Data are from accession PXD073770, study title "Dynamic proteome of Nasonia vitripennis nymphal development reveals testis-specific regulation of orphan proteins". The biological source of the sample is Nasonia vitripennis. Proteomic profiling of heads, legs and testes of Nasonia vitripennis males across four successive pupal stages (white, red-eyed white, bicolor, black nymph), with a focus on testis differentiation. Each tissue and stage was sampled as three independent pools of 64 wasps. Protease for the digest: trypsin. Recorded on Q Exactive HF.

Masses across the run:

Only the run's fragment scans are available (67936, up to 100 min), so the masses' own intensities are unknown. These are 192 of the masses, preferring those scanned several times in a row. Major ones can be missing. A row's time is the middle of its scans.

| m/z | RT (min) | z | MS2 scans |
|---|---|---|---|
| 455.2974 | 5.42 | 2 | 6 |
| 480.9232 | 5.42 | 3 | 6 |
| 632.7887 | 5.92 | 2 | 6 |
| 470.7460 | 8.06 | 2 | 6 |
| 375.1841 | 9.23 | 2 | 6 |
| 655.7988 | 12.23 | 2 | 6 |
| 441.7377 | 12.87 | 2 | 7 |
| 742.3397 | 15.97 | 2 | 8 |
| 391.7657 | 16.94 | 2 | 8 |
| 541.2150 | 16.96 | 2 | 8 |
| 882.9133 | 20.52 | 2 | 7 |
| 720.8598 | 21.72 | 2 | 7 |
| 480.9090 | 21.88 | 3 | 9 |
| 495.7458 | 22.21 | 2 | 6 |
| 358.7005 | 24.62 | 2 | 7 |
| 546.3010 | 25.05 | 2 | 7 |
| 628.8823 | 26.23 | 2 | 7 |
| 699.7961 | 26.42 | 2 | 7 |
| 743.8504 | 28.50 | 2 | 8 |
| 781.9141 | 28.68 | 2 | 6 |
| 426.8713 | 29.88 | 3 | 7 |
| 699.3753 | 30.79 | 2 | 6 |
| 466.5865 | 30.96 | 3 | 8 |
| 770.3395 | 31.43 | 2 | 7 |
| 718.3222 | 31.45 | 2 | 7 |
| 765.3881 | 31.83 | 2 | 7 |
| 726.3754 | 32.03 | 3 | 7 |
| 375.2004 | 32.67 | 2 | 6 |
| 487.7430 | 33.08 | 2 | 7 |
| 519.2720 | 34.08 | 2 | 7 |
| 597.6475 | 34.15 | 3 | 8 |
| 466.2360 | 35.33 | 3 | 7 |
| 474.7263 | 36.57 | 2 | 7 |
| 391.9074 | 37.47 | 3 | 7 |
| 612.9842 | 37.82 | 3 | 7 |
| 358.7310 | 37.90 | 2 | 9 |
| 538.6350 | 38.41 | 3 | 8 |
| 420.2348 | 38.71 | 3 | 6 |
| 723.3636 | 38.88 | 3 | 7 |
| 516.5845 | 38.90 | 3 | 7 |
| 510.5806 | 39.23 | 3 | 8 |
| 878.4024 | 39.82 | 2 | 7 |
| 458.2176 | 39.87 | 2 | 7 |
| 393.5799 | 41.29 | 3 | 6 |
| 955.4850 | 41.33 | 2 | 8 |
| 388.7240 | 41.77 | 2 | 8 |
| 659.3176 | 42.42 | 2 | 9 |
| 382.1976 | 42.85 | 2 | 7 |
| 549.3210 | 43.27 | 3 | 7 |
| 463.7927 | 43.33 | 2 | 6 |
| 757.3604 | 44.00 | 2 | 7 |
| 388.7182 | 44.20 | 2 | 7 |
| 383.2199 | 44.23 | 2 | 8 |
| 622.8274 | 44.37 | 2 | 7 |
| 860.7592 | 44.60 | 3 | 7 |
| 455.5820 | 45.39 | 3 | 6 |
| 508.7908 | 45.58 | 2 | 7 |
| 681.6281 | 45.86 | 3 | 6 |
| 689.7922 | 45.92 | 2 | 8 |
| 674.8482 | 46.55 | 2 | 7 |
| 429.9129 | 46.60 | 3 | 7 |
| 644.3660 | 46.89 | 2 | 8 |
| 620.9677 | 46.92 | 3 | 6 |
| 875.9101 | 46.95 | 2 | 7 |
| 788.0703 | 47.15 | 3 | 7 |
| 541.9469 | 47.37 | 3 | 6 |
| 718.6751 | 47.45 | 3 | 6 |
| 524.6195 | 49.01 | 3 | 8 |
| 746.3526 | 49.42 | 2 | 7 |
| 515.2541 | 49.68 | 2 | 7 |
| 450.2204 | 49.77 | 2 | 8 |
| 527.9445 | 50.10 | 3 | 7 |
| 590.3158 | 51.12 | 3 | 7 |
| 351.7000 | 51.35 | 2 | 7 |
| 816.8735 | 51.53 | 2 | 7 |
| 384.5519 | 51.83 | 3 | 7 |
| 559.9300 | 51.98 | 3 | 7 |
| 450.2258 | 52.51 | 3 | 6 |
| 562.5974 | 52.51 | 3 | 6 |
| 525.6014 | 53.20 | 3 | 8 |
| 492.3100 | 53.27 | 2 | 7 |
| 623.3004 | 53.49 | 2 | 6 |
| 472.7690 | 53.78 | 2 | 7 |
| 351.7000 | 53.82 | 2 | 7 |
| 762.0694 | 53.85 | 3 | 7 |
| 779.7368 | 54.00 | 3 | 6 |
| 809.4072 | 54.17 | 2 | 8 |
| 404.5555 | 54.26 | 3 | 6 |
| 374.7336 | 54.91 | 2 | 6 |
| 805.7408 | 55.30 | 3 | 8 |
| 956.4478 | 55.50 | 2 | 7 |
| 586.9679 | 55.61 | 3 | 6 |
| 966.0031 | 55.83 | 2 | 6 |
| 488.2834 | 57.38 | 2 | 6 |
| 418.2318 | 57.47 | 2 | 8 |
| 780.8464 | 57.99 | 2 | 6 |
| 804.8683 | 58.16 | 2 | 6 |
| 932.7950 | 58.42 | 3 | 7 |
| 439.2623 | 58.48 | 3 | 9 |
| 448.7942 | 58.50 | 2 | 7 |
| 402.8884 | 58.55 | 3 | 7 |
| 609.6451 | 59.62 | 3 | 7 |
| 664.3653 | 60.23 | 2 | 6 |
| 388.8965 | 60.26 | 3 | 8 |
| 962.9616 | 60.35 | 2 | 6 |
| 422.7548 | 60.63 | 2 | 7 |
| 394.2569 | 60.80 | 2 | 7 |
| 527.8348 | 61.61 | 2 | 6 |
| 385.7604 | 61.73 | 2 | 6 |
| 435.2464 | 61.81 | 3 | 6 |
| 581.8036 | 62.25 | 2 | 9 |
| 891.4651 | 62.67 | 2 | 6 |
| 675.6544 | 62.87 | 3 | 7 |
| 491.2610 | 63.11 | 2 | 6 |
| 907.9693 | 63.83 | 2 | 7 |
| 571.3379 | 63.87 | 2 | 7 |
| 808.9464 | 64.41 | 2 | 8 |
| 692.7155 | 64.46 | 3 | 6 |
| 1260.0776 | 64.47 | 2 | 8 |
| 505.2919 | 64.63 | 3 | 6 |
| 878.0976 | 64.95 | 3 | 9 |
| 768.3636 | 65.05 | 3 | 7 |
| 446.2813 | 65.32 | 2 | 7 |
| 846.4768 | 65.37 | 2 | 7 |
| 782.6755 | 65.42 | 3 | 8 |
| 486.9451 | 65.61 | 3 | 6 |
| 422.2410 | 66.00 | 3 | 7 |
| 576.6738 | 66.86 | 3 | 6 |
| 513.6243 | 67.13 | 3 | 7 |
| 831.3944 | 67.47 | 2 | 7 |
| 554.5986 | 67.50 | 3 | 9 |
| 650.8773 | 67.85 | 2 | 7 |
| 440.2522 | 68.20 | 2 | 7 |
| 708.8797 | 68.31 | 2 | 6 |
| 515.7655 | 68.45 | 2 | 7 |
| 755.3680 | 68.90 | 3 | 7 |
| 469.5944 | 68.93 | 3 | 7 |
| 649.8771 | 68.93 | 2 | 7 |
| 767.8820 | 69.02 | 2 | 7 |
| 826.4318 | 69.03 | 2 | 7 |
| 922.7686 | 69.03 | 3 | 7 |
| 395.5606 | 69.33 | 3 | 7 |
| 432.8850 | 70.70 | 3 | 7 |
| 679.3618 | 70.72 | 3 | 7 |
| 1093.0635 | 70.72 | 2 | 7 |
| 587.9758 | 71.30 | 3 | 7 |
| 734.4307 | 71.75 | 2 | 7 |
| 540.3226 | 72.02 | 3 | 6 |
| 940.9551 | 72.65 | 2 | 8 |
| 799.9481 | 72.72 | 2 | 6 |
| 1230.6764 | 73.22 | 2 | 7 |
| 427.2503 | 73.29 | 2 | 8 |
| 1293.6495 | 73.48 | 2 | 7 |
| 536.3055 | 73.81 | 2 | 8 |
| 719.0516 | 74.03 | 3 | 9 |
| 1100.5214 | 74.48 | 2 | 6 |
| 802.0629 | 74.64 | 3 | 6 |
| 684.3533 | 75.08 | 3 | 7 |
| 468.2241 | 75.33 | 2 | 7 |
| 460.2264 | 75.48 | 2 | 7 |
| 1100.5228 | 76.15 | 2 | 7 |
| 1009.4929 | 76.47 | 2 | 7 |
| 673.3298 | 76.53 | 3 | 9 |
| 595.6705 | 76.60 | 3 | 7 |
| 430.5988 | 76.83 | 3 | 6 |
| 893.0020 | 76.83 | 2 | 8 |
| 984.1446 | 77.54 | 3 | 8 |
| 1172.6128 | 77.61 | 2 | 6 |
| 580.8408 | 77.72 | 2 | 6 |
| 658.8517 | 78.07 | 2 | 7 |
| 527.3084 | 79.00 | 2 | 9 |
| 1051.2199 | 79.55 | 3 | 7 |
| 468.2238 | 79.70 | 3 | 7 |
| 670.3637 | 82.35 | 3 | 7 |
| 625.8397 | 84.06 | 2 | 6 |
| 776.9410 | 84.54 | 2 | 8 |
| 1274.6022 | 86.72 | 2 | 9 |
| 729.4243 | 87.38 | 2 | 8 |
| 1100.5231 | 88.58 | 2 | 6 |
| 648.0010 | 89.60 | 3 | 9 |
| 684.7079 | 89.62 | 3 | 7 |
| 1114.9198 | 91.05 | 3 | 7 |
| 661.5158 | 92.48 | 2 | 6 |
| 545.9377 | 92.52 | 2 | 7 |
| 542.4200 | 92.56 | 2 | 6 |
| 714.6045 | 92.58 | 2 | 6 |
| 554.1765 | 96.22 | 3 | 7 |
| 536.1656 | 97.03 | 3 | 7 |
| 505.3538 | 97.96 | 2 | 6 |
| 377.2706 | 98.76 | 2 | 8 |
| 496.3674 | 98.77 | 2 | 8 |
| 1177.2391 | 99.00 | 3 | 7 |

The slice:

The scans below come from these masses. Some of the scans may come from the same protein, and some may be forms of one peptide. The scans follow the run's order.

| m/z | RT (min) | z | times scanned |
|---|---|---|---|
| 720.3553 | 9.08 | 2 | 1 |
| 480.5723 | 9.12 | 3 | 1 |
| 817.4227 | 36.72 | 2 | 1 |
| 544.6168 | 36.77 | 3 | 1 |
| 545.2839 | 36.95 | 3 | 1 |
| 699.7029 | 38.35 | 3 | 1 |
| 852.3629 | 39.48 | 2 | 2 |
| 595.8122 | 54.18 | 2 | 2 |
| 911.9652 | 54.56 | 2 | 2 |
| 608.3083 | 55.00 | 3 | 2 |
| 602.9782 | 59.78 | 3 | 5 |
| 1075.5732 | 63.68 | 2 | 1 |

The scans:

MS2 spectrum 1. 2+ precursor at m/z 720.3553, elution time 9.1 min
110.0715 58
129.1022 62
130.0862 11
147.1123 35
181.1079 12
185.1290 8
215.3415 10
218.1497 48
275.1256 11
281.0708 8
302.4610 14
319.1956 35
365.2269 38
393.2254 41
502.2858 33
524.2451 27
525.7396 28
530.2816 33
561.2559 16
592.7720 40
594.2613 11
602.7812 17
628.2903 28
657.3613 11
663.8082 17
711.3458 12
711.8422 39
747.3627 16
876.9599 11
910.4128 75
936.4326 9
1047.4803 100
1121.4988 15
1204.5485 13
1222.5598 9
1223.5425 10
Sequences that fit: {"IAAHHYENNATAK": "99%"}
From: glutathione transferase (100117248, A0A7M7H2A7)
Peak labels:
- 110.0715: Imm-H
- 129.1022: y1-18
- 130.0862: y1-17
- 147.1123: y1
- 185.1290: b2
- 218.1497: y2
- 275.1256: int(HH)
- 319.1956: y3
- 365.2269: a4
- 393.2254: b4
- 502.2858: a5
- 524.2451: y9^2
- 525.7396: b9^2
- 530.2816: b5
- 561.2559: b10^2
- 592.7720: y10^2
- 602.7812: b11-18^2
- 628.2903: y11^2
- 663.8082: y12^2
- 711.3458: prec-18^2
- 711.8422: prec-17^2
- 747.3627: y7
- 910.4128: y8
- 936.4326: b8
- 1047.4803: y9
- 1121.4988: b10
- 1204.5485: b11-18
- 1222.5598: b11

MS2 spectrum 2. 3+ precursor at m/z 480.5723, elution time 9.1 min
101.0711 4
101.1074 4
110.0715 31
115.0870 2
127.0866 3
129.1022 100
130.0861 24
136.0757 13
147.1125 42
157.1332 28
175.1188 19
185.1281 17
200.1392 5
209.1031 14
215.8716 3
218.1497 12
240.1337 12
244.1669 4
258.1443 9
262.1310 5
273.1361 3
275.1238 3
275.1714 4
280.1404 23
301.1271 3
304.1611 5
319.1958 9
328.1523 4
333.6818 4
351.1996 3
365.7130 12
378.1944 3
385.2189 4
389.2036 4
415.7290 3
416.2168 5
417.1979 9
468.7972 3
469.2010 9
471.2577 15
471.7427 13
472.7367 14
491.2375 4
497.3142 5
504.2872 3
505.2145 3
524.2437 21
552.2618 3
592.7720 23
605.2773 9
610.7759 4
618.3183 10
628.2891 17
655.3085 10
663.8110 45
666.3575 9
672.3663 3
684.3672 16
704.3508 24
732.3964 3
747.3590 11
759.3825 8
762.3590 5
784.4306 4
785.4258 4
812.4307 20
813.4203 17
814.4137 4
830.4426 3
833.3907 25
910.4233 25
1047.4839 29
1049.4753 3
Same neutral mass as scan 1, in a different charge state and at about the same time. The peaks in common include scan 1's y3, y7, y8, y9, y9^2, y10^2, y11^2 and y12^2.
Sequences that fit: {"IAAHHYENNATAK": "99%"}
From: glutathione transferase (100117248, A0A7M7H2A7)
Peak labels:
- 101.1074: Imm-K
- 110.0715: Imm-H
- 129.1022: y1-18
- 130.0861: y1-17
- 136.0757: Imm-Y
- 147.1125: y1
- 157.1332: a2
- 185.1281: b2
- 200.1392: y2-18
- 209.1031: int(AH)
- 218.1497: y2
- 273.1361: int(HY-28)
- 275.1238: int(HH)
- 280.1404: int(AAH)
- 301.1271: int(HY)
- 319.1958: y3
- 417.1979: int(AAHH)
- 524.2437: y9^2
- 592.7720: y10^2
- 618.3183: y6
- 628.2891: y11^2
- 663.8110: y12^2
- 747.3590: y7
- 910.4233: y8
- 1047.4839: y9

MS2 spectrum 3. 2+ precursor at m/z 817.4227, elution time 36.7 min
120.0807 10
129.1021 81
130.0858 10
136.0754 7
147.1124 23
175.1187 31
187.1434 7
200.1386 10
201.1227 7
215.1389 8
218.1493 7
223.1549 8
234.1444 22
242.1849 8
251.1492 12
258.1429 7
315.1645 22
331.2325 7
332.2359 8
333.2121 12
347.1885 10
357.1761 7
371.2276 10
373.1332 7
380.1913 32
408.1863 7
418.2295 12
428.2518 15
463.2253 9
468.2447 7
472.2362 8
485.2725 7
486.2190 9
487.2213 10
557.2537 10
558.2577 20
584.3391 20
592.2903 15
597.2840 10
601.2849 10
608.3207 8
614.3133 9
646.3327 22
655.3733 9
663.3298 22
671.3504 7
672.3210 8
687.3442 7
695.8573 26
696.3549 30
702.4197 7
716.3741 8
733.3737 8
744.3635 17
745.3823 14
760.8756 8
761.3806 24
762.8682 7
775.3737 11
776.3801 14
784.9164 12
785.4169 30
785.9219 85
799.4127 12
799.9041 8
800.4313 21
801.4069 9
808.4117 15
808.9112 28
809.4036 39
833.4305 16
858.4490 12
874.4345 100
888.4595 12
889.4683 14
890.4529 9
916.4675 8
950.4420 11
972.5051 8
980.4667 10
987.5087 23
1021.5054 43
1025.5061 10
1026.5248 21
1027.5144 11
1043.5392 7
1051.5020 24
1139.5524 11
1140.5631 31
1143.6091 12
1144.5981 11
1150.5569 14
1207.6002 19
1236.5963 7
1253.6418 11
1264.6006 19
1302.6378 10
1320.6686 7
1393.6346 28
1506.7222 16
Sequences that fit: {"LEHLNHLEPTLC[+57.0215]R as its M+2 isotope": "55%", "LEHLN[+0.9840]HLEPTLC[+57.0215]R as its M+1 isotope": "35%"}
From: Protein sleepless (A0A7M7QB20)
Peak labels for the leading candidate:
- 175.1187: y1
- 215.1389: a2
- 380.1913: b3
- 646.3327: y5
- 775.3737: y6
- 776.3801: y6+i
- 888.4595: y7
- 889.4683: y7+i
- 1025.5061: y8
- 1139.5524: y9
- 1140.5631: y9+i

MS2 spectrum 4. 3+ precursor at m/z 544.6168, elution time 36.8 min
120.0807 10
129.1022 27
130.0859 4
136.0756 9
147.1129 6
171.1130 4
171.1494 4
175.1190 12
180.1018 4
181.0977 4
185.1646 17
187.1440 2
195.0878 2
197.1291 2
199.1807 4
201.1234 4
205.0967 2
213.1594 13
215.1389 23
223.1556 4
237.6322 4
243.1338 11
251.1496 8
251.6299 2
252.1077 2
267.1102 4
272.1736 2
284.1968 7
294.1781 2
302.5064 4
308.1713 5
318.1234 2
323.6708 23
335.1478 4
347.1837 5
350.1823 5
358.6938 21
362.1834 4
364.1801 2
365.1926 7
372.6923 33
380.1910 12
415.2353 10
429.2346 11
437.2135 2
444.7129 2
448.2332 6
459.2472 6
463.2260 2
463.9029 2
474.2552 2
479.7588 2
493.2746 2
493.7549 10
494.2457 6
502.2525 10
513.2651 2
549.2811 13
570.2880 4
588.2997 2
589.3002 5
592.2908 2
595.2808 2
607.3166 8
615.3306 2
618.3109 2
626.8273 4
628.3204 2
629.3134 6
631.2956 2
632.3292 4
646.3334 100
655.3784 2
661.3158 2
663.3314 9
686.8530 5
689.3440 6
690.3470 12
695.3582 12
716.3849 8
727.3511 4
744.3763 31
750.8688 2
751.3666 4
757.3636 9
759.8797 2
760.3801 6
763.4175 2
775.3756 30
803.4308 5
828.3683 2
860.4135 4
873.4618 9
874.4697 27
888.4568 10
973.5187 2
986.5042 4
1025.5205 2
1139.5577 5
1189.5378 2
Sequences that fit: {"LEHLNHLEPTLC[+57.0215]R": "99%"}
From: Protein sleepless (A0A7M7QB20)
Peak labels:
- 175.1190: y1
- 215.1389: a2
- 223.1556: int(HL-28)
- 243.1338: b2
- 251.1496: int(HL)
- 252.1077: int(NH)
- 267.1102: int(EH)
- 318.1234: y2-17
- 323.6708: y5^2
- 335.1478: y2
- 362.1834: b3-18
- 364.1801: b6-17^2
- 365.1926: int(HLN)
- 372.6923: b6^2
- 380.1910: b3
- 429.2346: b7^2
- 448.2332: y3
- 463.9029: y11^3
- 493.2746: b4
- 493.7549: b8^2
- 502.2525: int(HLNH)
- 513.2651: y8^2
- 549.2811: y4
- 570.2880: y9^2
- 607.3166: b5
- 618.3109: y10-17^2
- 626.8273: y10^2
- 628.3204: y5-18
- 629.3134: y5-17
- 646.3334: y5
- 695.3582: y11^2
- 716.3849: a6
- 727.3511: b6-17
- 744.3763: b6
- 750.8688: y12-18^2
- 751.3666: y12-17^2
- 757.3636: y6-18
- 759.8797: y12^2
- 775.3756: y6
- 888.4568: y7
- 986.5042: b8
- 1025.5205: y8
- 1139.5577: y9
Likely co-fragmented peptide: IVALTGPEASK, charge 2, m/z 543.31; its peaks: y1 147.1129, b2 213.1594, b3 284.1968, y6 588.2997, y7 689.3440, y9 873.4618

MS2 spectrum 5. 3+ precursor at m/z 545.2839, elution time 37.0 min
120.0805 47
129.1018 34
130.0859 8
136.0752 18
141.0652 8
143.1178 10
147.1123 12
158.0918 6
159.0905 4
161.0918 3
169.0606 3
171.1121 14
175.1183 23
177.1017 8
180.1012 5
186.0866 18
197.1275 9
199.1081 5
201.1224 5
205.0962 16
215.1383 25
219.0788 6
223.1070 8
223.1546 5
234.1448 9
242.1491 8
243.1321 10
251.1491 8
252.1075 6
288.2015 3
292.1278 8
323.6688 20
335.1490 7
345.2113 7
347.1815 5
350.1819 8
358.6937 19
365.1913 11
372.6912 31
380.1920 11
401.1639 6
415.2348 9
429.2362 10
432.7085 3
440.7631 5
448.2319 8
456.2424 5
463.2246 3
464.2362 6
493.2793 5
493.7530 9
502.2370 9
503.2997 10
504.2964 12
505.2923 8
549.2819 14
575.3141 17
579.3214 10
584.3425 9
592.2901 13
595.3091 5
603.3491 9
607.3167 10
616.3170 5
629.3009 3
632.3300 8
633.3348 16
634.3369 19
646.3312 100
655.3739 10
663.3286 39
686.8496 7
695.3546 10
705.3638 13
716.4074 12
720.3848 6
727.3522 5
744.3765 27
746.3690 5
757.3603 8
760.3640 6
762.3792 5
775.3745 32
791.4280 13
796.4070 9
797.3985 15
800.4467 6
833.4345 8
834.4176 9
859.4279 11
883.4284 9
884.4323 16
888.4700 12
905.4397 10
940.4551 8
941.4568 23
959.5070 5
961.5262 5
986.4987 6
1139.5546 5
Sequences that fit: {"LEHLNHLEPTLC[+57.0215]R as its M+2 isotope": "99%"}
From: Protein sleepless (A0A7M7QB20)
Peak labels:
- 158.0918: y1-17
- 175.1183: y1
- 215.1383: a2
- 243.1321: b2
- 323.6688: y5^2
- 335.1490: y2
- 365.1913: int(HLN)
- 372.6912: b6^2
- 380.1920: b3
- 429.2362: b7^2
- 448.2319: y3
- 493.2793: b4
- 493.7530: b8^2
- 549.2819: y4
- 579.3214: a5
- 607.3167: b5
- 629.3009: y5-17
- 646.3312: y5
- 695.3546: y11^2
- 727.3522: b6-17
- 744.3765: b6
- 757.3603: y6-18
- 775.3745: y6
- 986.4987: b8
- 1139.5546: y9

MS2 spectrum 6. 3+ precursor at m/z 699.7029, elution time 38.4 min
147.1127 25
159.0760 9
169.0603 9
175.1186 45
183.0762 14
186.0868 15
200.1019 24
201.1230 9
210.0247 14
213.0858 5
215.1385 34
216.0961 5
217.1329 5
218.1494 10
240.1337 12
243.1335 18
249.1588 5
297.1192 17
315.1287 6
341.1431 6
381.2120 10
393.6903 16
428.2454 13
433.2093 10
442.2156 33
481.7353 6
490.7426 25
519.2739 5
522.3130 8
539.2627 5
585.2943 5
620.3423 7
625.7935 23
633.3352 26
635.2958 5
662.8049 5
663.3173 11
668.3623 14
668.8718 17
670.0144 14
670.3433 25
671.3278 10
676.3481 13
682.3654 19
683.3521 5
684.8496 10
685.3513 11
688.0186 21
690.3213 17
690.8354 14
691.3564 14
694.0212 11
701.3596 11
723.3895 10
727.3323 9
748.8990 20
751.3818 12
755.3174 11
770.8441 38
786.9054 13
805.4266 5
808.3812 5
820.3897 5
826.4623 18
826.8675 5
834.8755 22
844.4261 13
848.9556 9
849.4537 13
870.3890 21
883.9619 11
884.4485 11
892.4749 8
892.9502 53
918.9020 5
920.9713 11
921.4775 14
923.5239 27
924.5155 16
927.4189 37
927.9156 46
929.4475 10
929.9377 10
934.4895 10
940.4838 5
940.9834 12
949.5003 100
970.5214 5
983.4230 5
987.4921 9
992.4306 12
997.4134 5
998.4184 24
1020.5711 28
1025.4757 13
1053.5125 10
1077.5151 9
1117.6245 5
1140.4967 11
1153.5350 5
Sequences that fit: {"SAATSDRPPPPPPPPLPSSTK": "99%"}
From: Triple functional domain protein (A0A7M7QA59)
Peak labels:
- 147.1127: y1
- 159.0760: b2
- 393.6903: b8^2
- 433.2093: b9-18^2
- 442.2156: b9^2
- 481.7353: b10-18^2
- 490.7426: b10^2
- 519.2739: y5
- 539.2627: b11^2
- 684.8496: b14^2
- 685.3513: b14^2+i
- 694.0212: prec-17^3
- 826.4623: y8
- 883.9619: y17^2
- 923.5239: y9
- 934.4895: y18^2
- 1020.5711: y10
- 1077.5151: b11
- 1117.6245: y11

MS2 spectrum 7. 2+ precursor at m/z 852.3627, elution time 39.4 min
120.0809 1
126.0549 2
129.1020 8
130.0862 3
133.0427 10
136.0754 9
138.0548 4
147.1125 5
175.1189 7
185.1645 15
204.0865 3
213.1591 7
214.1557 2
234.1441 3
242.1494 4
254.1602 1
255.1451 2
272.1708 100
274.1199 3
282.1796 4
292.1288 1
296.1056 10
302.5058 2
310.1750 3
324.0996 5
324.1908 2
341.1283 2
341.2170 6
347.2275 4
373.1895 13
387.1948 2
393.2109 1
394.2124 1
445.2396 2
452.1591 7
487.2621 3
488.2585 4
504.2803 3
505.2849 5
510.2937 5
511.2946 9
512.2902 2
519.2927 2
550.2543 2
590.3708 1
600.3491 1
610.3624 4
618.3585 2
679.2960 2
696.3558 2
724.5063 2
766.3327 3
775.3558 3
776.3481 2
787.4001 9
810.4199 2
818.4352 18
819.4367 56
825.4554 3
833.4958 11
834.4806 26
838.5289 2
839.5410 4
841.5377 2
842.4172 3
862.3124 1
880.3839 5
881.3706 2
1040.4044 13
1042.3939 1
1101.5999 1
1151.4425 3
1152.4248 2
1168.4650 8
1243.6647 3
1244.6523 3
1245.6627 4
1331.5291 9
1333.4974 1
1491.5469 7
Sequences that fit: {"VIC[+57.0215]YQC[+57.0215]NSEYDPR": "99%"}
From: Protein sleepless (A0A7M7QB20)
Peak labels:
- 133.0427: Imm-C(cam)
- 136.0754: Imm-Y
- 175.1189: y1
- 185.1645: a2
- 213.1591: b2
- 254.1602: y2-18
- 255.1451: y2-17
- 272.1708: y2
- 274.1199: int(IC[+57.0215])
- 292.1288: int(YQ)
- 296.1056: int(C[+57.0215]Y-28)
- 324.0996: int(C[+57.0215]Y)
- 373.1895: b3
- 387.1948: y3
- 452.1591: int(C[+57.0215]YQ)
- 550.2543: y4
- 679.2960: y5
- 766.3327: y6
- 880.3839: y7
- 1040.4044: y8
- 1151.4425: y9-17
- 1168.4650: y9
- 1331.5291: y10
- 1491.5469: y11

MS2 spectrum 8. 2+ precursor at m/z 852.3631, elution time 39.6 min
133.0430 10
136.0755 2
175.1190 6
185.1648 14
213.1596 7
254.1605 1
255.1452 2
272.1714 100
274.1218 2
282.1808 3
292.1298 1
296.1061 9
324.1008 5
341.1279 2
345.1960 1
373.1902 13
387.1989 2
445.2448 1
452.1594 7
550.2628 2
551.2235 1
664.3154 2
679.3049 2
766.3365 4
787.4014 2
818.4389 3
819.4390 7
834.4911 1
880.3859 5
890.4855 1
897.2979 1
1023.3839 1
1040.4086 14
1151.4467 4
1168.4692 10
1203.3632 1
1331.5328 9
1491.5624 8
Same precursor as scan 7 and at about the same time. The peaks in common include scan 7's y4, y5, y6, y7, y8, y9, y10 and y11.
Sequences that fit: {"VIC[+57.0215]YQC[+57.0215]NSEYDPR": "99%"}
From: Protein sleepless (A0A7M7QB20)
Peak labels:
- 133.0430: Imm-C(cam)
- 136.0755: Imm-Y
- 175.1190: y1
- 185.1648: a2
- 213.1596: b2
- 254.1605: y2-18
- 255.1452: y2-17
- 272.1714: y2
- 274.1218: int(IC[+57.0215])
- 292.1298: int(YQ)
- 296.1061: int(C[+57.0215]Y-28)
- 324.1008: int(C[+57.0215]Y)
- 345.1960: a3
- 373.1902: b3
- 387.1989: y3
- 452.1594: int(C[+57.0215]YQ)
- 550.2628: y4
- 664.3154: b5
- 679.3049: y5
- 766.3365: y6
- 880.3859: y7
- 1023.3839: y8-17
- 1040.4086: y8
- 1151.4467: y9-17
- 1168.4692: y9
- 1331.5328: y10
- 1491.5624: y11

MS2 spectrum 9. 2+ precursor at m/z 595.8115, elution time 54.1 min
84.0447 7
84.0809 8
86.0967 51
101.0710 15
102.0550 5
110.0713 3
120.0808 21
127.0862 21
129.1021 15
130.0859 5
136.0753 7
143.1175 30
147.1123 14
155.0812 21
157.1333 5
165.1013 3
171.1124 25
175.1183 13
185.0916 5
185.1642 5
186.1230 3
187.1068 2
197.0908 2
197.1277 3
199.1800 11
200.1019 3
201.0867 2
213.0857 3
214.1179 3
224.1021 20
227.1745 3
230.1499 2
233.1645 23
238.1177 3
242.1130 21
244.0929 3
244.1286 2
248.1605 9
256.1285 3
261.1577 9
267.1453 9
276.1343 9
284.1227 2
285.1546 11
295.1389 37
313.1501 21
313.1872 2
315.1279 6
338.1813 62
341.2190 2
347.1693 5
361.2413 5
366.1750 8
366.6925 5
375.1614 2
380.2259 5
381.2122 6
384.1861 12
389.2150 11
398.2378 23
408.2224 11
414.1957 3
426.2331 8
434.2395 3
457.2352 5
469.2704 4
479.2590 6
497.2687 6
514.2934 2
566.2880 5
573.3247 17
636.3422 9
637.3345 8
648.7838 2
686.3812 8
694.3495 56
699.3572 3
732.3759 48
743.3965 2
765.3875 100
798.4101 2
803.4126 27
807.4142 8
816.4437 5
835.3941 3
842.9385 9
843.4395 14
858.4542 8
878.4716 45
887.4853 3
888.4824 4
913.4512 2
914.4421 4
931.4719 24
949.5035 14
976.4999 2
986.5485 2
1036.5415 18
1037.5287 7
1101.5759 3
Sequences that fit: {"GPSAIAGALDYR": "99%"}
From: Alpha-actinin, sarcomeric (A0A7M7QBT2)
Peak labels:
- 86.0967: Imm-L/I
- 127.0862: a2
- 136.0753: Imm-Y
- 155.0812: b2
- 175.1183: y1
- 185.0916: int(PS)
- 200.1019: int(AGA)
- 214.1179: a3
- 224.1021: b3-18
- 238.1177: int(PSA-18)
- 242.1130: b3
- 256.1285: int(PSA)
- 285.1546: a4
- 295.1389: b4-18
- 313.1501: b4
- 313.1872: int(AIAG)
- 338.1813: y2
- 398.2378: a5
- 408.2224: b5-18
- 426.2331: b5
- 479.2590: b6-18
- 497.2687: b6
- 566.2880: y4
- 637.3345: y5
- 694.3495: y6
- 765.3875: y7
- 878.4716: y8
- 949.5035: y9
- 1036.5415: y10
Likely co-fragmented peptide: VAENVGIDKGDIPDLTK, charge 3, m/z 595.32; its peaks: y1 147.1123, b2 171.1124, y2 248.1605, y3 361.2413, b4 414.1957, y5 573.3247, y8 858.4542, y9 986.5485, y10 1101.5759

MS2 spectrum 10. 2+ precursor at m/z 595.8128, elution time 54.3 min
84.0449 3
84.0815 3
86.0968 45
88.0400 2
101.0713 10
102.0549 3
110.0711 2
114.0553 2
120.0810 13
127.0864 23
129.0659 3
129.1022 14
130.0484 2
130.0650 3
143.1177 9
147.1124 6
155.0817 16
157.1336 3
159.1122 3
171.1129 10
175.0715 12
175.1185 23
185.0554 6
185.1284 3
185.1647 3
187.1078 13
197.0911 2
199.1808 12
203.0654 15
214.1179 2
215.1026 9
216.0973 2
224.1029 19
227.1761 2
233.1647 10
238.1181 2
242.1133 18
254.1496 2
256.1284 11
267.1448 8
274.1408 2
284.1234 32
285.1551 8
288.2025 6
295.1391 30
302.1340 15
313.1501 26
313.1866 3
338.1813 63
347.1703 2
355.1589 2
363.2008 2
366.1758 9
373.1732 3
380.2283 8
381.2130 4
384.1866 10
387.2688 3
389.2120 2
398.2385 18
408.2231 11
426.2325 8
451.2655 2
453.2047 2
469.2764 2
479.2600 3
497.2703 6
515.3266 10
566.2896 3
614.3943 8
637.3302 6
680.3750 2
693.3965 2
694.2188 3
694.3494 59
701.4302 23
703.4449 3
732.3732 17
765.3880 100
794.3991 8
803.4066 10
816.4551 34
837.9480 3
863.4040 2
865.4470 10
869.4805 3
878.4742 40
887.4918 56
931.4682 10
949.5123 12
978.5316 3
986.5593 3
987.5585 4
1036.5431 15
Same precursor as scan 9 and at about the same time. The peaks in common include that scan's y2, y4, y5, y6, y7, y8, y9 and y10.
Sequences that fit: {"GPSAIAGALDYR": "99%"}
From: Alpha-actinin, sarcomeric (A0A7M7QBT2)
Peak labels:
- 86.0968: Imm-L/I
- 88.0400: Imm-D
- 101.0713: int(AG-28)
- 127.0864: a2
- 129.0659: int(AG)
- 155.0817: b2
- 157.1336: int(AI-28)
- 175.1185: y1
- 185.1284: int(AI)
- 214.1179: a3
- 224.1029: b3-18
- 238.1181: int(PSA-18)
- 242.1133: b3
- 256.1284: int(PSA)
- 285.1551: a4
- 295.1391: b4-18
- 313.1501: b4
- 313.1866: int(AIAG)
- 338.1813: y2
- 398.2385: a5
- 408.2231: b5-18
- 426.2325: b5
- 453.2047: y3
- 469.2764: a6
- 479.2600: b6-18
- 497.2703: b6
- 566.2896: y4
- 637.3302: y5
- 694.3494: y6
- 765.3880: y7
- 878.4742: y8
- 949.5123: y9
- 1036.5431: y10

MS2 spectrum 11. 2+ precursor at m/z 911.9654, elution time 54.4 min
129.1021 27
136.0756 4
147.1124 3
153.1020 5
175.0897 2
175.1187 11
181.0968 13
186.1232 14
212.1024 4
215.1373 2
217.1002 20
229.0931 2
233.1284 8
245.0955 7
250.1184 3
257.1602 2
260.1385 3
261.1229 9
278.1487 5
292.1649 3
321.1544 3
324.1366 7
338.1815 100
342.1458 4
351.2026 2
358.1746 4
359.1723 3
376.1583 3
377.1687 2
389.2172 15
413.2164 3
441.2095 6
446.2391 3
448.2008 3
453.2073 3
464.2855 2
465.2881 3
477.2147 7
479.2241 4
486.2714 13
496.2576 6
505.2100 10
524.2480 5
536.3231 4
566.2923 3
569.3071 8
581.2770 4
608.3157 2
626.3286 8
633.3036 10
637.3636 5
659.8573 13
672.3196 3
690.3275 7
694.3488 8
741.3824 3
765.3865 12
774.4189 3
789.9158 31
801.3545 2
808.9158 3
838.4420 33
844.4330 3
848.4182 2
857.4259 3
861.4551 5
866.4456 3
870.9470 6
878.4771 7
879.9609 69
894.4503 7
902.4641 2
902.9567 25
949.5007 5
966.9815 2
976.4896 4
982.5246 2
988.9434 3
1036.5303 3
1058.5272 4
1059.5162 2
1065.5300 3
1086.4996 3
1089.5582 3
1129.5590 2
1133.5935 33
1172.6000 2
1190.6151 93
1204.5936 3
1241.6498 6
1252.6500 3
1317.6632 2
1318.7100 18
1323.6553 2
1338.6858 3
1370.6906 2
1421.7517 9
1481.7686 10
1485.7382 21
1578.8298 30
Against scan 10, the neutral mass is about 632.31 Da heavier. The peaks in common include that scan's y2, y3, y4, y6, y7, y8, y9 and y10. Shifted by that mass: that scan's b5 to 1058.5272 (b10 here), b6 to 1129.5590 (b11 here).
Sequences that fit: {"M[+15.9949]PPYKGPSAIAGALDYR": "99%"}
From: Alpha-actinin, sarcomeric (A0A7M7QBT2)
Peak labels:
- 136.0756: Imm-Y
- 175.1187: y1
- 181.0968: b2-64
- 186.1232: int(KG)
- 217.1002: a2
- 233.1284: int(PY-28)
- 245.0955: b2
- 261.1229: int(PY)
- 278.1487: b3-64
- 292.1649: int(YK)
- 321.1544: y2-17
- 324.1366: b3-18
- 338.1815: y2
- 342.1458: b3
- 358.1746: int(PPY)
- 389.2172: int(PYK)
- 441.2095: b4-64
- 446.2391: int(PYKG)
- 453.2073: y3
- 477.2147: a4
- 486.2714: int(PPYK)
- 505.2100: b4
- 566.2923: y4
- 569.3071: b5-64
- 626.3286: b6-64
- 633.3036: b5
- 659.8573: y13^2
- 672.3196: b6-18
- 690.3275: b6
- 694.3488: y6
- 741.3824: y14^2
- 765.3865: y7
- 789.9158: y15^2
- 838.4420: y16^2
- 878.4771: y8
- 879.9609: prec-64^2
- 902.9567: prec-18^2
- 949.5007: y9
- 1036.5303: y10
- 1058.5272: b10
- 1129.5590: b11
- 1133.5935: y11
- 1172.6000: y12-18
- 1190.6151: y12
- 1318.7100: y13
- 1481.7686: y14
- 1485.7382: b15
- 1578.8298: y15

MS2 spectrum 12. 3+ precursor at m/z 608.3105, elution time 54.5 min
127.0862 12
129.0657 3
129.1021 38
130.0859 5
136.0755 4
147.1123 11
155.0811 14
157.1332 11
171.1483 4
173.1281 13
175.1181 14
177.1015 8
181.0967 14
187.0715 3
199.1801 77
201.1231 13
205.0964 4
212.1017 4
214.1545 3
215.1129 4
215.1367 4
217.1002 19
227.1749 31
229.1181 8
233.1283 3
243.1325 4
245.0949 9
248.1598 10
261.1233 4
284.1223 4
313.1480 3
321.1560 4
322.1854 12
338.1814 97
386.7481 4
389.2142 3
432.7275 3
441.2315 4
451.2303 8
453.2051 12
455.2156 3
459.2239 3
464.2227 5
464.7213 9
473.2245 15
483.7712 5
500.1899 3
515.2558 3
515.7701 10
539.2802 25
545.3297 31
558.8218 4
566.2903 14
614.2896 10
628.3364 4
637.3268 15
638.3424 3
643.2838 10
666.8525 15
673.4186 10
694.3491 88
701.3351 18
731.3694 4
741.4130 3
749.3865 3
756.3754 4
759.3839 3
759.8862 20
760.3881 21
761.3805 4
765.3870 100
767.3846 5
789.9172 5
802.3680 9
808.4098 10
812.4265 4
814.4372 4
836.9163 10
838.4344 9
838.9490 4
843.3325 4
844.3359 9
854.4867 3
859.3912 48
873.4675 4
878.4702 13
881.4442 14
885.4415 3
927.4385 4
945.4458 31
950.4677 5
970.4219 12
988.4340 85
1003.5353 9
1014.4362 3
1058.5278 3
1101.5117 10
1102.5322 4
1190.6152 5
Same neutral mass as scan 11, in a different charge state and at about the same time. Recurring here: that scan's y3, y4, y6, y7, y8, y12, y15^2 and y16^2.
Sequences that fit: {"M[+15.9949]PPYKGPSAIAGALDYR": "99%"}
From: Alpha-actinin, sarcomeric (A0A7M7QBT2)
Peak labels:
- 136.0755: Imm-Y
- 175.1181: y1
- 181.0967: b2-64
- 217.1002: a2
- 245.0949: b2
- 313.1480: int(GPSA)
- 321.1560: y2-17
- 338.1814: y2
- 389.2142: int(PYK)
- 453.2051: y3
- 464.2227: b9-18^2
- 473.2245: b9^2
- 566.2903: y4
- 637.3268: y5
- 694.3491: y6
- 765.3870: y7
- 789.9172: y15^2
- 838.4344: y16^2
- 878.4702: y8
- 881.4442: b9-64
- 927.4385: b9-18
- 945.4458: b9
- 1058.5278: b10
- 1190.6152: y12
Likely co-fragmented peptide: LLEGTSYEFR, charge 2, m/z 607.81; its peaks: b2 227.1749, y2 322.1854, y3 451.2303, y4 614.2896, y6 802.3680, y7 859.3912, y8 988.4340, y9 1101.5117

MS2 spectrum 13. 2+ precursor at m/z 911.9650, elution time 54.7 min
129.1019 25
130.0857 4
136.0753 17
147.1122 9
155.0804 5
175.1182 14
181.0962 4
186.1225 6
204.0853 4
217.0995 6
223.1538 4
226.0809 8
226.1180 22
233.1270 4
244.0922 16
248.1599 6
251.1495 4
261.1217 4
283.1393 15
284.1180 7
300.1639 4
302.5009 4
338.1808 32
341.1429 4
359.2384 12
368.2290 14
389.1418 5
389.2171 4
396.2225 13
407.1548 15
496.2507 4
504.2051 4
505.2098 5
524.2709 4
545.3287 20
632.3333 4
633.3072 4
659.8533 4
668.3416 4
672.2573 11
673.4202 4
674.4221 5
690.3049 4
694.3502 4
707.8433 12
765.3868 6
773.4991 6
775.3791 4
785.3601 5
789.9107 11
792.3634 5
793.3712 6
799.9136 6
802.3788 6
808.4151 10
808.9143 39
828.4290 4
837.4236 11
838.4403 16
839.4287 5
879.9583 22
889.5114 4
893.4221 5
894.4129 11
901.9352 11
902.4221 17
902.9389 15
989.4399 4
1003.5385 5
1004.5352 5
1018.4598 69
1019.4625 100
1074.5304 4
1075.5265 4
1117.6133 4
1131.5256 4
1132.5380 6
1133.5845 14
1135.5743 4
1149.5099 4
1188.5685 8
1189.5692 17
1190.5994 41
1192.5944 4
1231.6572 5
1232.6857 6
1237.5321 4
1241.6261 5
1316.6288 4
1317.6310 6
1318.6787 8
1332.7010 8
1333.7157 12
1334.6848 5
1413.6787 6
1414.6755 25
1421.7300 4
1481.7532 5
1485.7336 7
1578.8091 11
The same precursor as scan 11 and at about the same time. Shared peaks include scan 11's y7, y11, y12, y13^2, y14, y15, y15^2 and y16^2.
Sequences that fit: {"M[+15.9949]PPYKGPSAIAGALDYR": "99%"}
From: Alpha-actinin, sarcomeric (A0A7M7QBT2)
Peak labels:
- 136.0753: Imm-Y
- 175.1182: y1
- 181.0962: b2-64
- 217.0995: a2
- 338.1808: y2
- 389.2171: int(PYK)
- 505.2098: b4
- 633.3072: b5
- 659.8533: y13^2
- 694.3502: y6
- 765.3868: y7
- 789.9107: y15^2
- 838.4403: y16^2
- 879.9583: prec-64^2
- 902.9389: prec-18^2
- 1133.5845: y11
- 1190.5994: y12
- 1421.7300: b15-64
- 1481.7532: y14
- 1485.7336: b15
- 1578.8091: y15
Likely co-fragmented peptide: QDYPQGIPEC[+57.0215]GTDALR, charge 2, m/z 910.42; its peaks: b2 244.0922, y3 359.2384, b3 407.1548, b4 504.2051, y6 632.3333, y7 792.3634, y9 1018.4598, y11 1188.5685, y12 1316.6288, y13 1413.6787

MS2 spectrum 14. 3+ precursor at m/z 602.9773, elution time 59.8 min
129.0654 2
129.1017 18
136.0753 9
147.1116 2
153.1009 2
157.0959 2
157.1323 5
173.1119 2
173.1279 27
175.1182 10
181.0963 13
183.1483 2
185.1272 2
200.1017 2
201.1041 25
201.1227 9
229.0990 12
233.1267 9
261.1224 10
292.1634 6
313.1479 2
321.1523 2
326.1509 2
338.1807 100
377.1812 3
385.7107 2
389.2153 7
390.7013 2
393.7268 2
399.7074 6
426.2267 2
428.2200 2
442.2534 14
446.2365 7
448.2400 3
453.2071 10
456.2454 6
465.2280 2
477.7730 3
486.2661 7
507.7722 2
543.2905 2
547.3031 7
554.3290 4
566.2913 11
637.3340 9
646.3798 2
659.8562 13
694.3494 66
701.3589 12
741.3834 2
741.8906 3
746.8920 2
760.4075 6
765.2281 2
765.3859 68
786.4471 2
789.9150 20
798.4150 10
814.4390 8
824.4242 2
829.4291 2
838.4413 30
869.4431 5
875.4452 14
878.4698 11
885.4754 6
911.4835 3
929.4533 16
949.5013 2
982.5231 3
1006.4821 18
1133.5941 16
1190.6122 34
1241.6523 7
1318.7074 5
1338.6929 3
Compared with scan 12, the neutral mass is about 16.00 Da lighter. The peaks in common include scan 12's y4, y5, y6, y7, y8, y12, y15^2 and y16^2. Moved by the same mass, divided by the ion's charge: scan 12's b2 to 229.0990, b9 to 929.4533, b9^2 to 465.2280.
Sequences that fit: {"MPPYKGPSAIAGALDYR": "99%"}
From: Alpha-actinin, sarcomeric (A0A7M7QBT2)
Peak labels:
- 129.0654: int(AG)
- 136.0753: Imm-Y
- 157.1323: int(AI-28)
- 175.1182: y1
- 185.1272: int(AI)
- 200.1017: int(AGA)
- 201.1041: a2
- 229.0990: b2
- 233.1267: int(PY-28)
- 261.1224: int(PY)
- 292.1634: int(YK)
- 313.1479: int(GPSA)
- 321.1523: y2-17
- 326.1509: b3
- 338.1807: y2
- 389.2153: int(PYK)
- 446.2365: int(PYKG)
- 453.2071: y3
- 465.2280: b9^2
- 486.2661: int(PPYK)
- 543.2905: int(PPYKG)
- 566.2913: y4
- 637.3340: y5
- 659.8562: y13^2
- 694.3494: y6
- 741.3834: y14^2
- 741.8906: y14^2+i
- 765.3859: y7
- 789.9150: y15^2
- 829.4291: y16-18^2
- 838.4413: y16^2
- 878.4698: y8
- 929.4533: b9
- 949.5013: y9
- 1133.5941: y11
- 1190.6122: y12
- 1318.7074: y13

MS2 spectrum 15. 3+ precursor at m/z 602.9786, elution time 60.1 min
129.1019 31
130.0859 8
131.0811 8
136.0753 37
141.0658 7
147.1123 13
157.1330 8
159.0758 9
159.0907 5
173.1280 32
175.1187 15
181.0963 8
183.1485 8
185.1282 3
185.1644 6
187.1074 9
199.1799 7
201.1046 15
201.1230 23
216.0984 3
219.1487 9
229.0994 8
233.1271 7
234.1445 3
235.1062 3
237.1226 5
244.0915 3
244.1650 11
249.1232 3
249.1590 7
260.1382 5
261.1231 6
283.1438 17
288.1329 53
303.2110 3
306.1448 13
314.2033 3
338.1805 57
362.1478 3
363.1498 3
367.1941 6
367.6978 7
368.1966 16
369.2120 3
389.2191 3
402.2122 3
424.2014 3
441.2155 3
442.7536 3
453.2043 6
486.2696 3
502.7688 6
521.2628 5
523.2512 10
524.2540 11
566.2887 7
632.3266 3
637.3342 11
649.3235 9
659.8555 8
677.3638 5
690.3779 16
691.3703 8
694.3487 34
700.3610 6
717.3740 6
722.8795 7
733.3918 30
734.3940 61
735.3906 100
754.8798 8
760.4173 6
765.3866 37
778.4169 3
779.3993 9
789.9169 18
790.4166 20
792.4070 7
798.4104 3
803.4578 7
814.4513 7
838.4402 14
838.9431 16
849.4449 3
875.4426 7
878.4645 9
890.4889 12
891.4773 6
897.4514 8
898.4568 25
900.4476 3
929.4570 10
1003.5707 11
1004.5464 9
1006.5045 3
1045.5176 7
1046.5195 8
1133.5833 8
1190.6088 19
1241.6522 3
Same precursor as scan 14 and at about the same time. Shared peaks include that scan's y6, y7, y8, y11, y12, y13^2, y15^2 and y16^2.
Sequences that fit: {"MPPYKGPSAIAGALDYR": "99%"}
From: Alpha-actinin, sarcomeric (A0A7M7QBT2)
Peak labels:
- 136.0753: Imm-Y
- 175.1187: y1
- 201.1046: a2
- 229.0994: b2
- 338.1805: y2
- 369.2120: int(PSAI)
- 389.2191: int(PYK)
- 453.2043: y3
- 486.2696: int(PPYK)
- 566.2887: y4
- 637.3342: y5
- 659.8555: y13^2
- 694.3487: y6
- 765.3866: y7
- 789.9169: y15^2
- 790.4166: y15^2+i
- 838.4402: y16^2
- 838.9431: y16^2+i
- 878.4645: y8
- 929.4570: b9
- 1133.5833: y11
- 1190.6088: y12
- 1241.6522: b13

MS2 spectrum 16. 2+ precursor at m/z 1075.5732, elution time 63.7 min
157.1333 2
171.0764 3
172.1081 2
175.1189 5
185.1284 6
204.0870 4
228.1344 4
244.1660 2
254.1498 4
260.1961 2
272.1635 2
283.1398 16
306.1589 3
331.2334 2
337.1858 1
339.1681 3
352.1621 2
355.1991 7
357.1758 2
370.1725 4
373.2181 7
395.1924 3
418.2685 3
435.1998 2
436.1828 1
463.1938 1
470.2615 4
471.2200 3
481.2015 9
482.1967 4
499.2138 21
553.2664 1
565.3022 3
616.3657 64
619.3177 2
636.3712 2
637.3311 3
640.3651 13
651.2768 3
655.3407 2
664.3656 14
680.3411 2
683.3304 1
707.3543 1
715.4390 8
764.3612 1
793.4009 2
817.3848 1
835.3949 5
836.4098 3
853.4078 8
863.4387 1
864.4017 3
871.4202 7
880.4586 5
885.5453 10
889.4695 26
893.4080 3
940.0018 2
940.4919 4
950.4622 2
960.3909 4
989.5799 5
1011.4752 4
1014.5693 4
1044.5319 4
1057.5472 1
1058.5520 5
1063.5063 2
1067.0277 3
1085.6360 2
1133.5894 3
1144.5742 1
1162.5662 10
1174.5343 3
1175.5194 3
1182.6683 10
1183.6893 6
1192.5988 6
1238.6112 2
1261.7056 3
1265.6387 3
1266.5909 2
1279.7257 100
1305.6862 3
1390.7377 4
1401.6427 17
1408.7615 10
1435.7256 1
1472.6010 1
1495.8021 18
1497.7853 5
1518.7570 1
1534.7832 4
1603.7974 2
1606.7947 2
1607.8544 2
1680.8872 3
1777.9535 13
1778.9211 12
Sequences that fit: {"LASTPGQSEPPAEGLVPTSALK": "99%"}
From: Triple functional domain protein (A0A7M7QA59)
Peak labels:
- 157.1333: a2
- 185.1284: b2
- 244.1660: a3
- 254.1498: b3-18
- 260.1961: y2
- 272.1635: b3
- 283.1398: int(PGQ)
- 331.2334: y3
- 355.1991: b4-18
- 357.1758: int(ASTP)
- 370.1725: int(PGQS)
- 395.1924: int(EPPA)
- 418.2685: y4
- 470.2615: b5
- 499.2138: int(PGQSE)
- 565.3022: int(PPAEGL)
- 616.3657: y6
- 637.3311: b7-18
- 640.3651: y13^2
- 655.3407: b7
- 715.4390: y7
- 853.4078: b9-18
- 871.4202: b9
- 880.4586: y18-18^2
- 885.5453: y9
- 889.4695: y18^2
- 940.0018: y19^2
- 950.4622: b10-18
- 1014.5693: y10
- 1085.6360: y11
- 1182.6683: y12
- 1261.7056: y13-18
- 1279.7257: y13
- 1390.7377: y14-18
- 1408.7615: y14
- 1435.7256: b15
- 1495.8021: y15
- 1534.7832: b16
- 1680.8872: y17
- 1777.9535: y18

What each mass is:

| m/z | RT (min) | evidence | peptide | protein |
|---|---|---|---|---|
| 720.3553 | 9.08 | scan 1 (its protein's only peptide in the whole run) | IAAHHYENNATAK | glutathione transferase (A0A7M7H2A7) (rests on one peptide) |
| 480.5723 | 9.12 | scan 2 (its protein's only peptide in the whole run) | IAAHHYENNATAK | glutathione transferase (A0A7M7H2A7) (rests on one peptide) |
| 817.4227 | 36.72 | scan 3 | LEHLNHLEPTLC[+57.0215]R as its M+2 isotope (uncertain) | Protein sleepless (A0A7M7QB20) |
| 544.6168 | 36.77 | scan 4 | LEHLNHLEPTLC[+57.0215]R | Protein sleepless (A0A7M7QB20) |
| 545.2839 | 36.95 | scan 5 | LEHLNHLEPTLC[+57.0215]R as its M+2 isotope | Protein sleepless (A0A7M7QB20) |
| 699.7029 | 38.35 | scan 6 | SAATSDRPPPPPPPPLPSSTK | Triple functional domain protein (A0A7M7QA59) |
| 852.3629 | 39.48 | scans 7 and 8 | VIC[+57.0215]YQC[+57.0215]NSEYDPR | Protein sleepless (A0A7M7QB20) |
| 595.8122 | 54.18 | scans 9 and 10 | GPSAIAGALDYR | Alpha-actinin, sarcomeric (A0A7M7QBT2) |
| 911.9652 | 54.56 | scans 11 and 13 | M[+15.9949]PPYKGPSAIAGALDYR | Alpha-actinin, sarcomeric (A0A7M7QBT2) |
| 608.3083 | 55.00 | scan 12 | M[+15.9949]PPYKGPSAIAGALDYR | Alpha-actinin, sarcomeric (A0A7M7QBT2) |
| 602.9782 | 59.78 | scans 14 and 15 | MPPYKGPSAIAGALDYR | Alpha-actinin, sarcomeric (A0A7M7QBT2) |
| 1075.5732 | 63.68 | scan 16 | LASTPGQSEPPAEGLVPTSALK | Triple functional domain protein (A0A7M7QA59) |

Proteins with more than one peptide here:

- Scans 3, 4, 5, 7 and 8: 2 peptides of Protein sleepless (A0A7M7QB20). These scans cover residues 35-47 and 68-80 of its 166 residues.
- Scans 6 and 16: 2 peptides of Triple functional domain protein (A0A7M7QA59). These scans cover residues 1681-1702 and 1781-1801 of its 3047 residues.
- Scans 9, 10, 11, 12, 13, 14 and 15: 2 peptides of Alpha-actinin, sarcomeric (A0A7M7QBT2). These scans cover residues 863-879 of its 891 residues.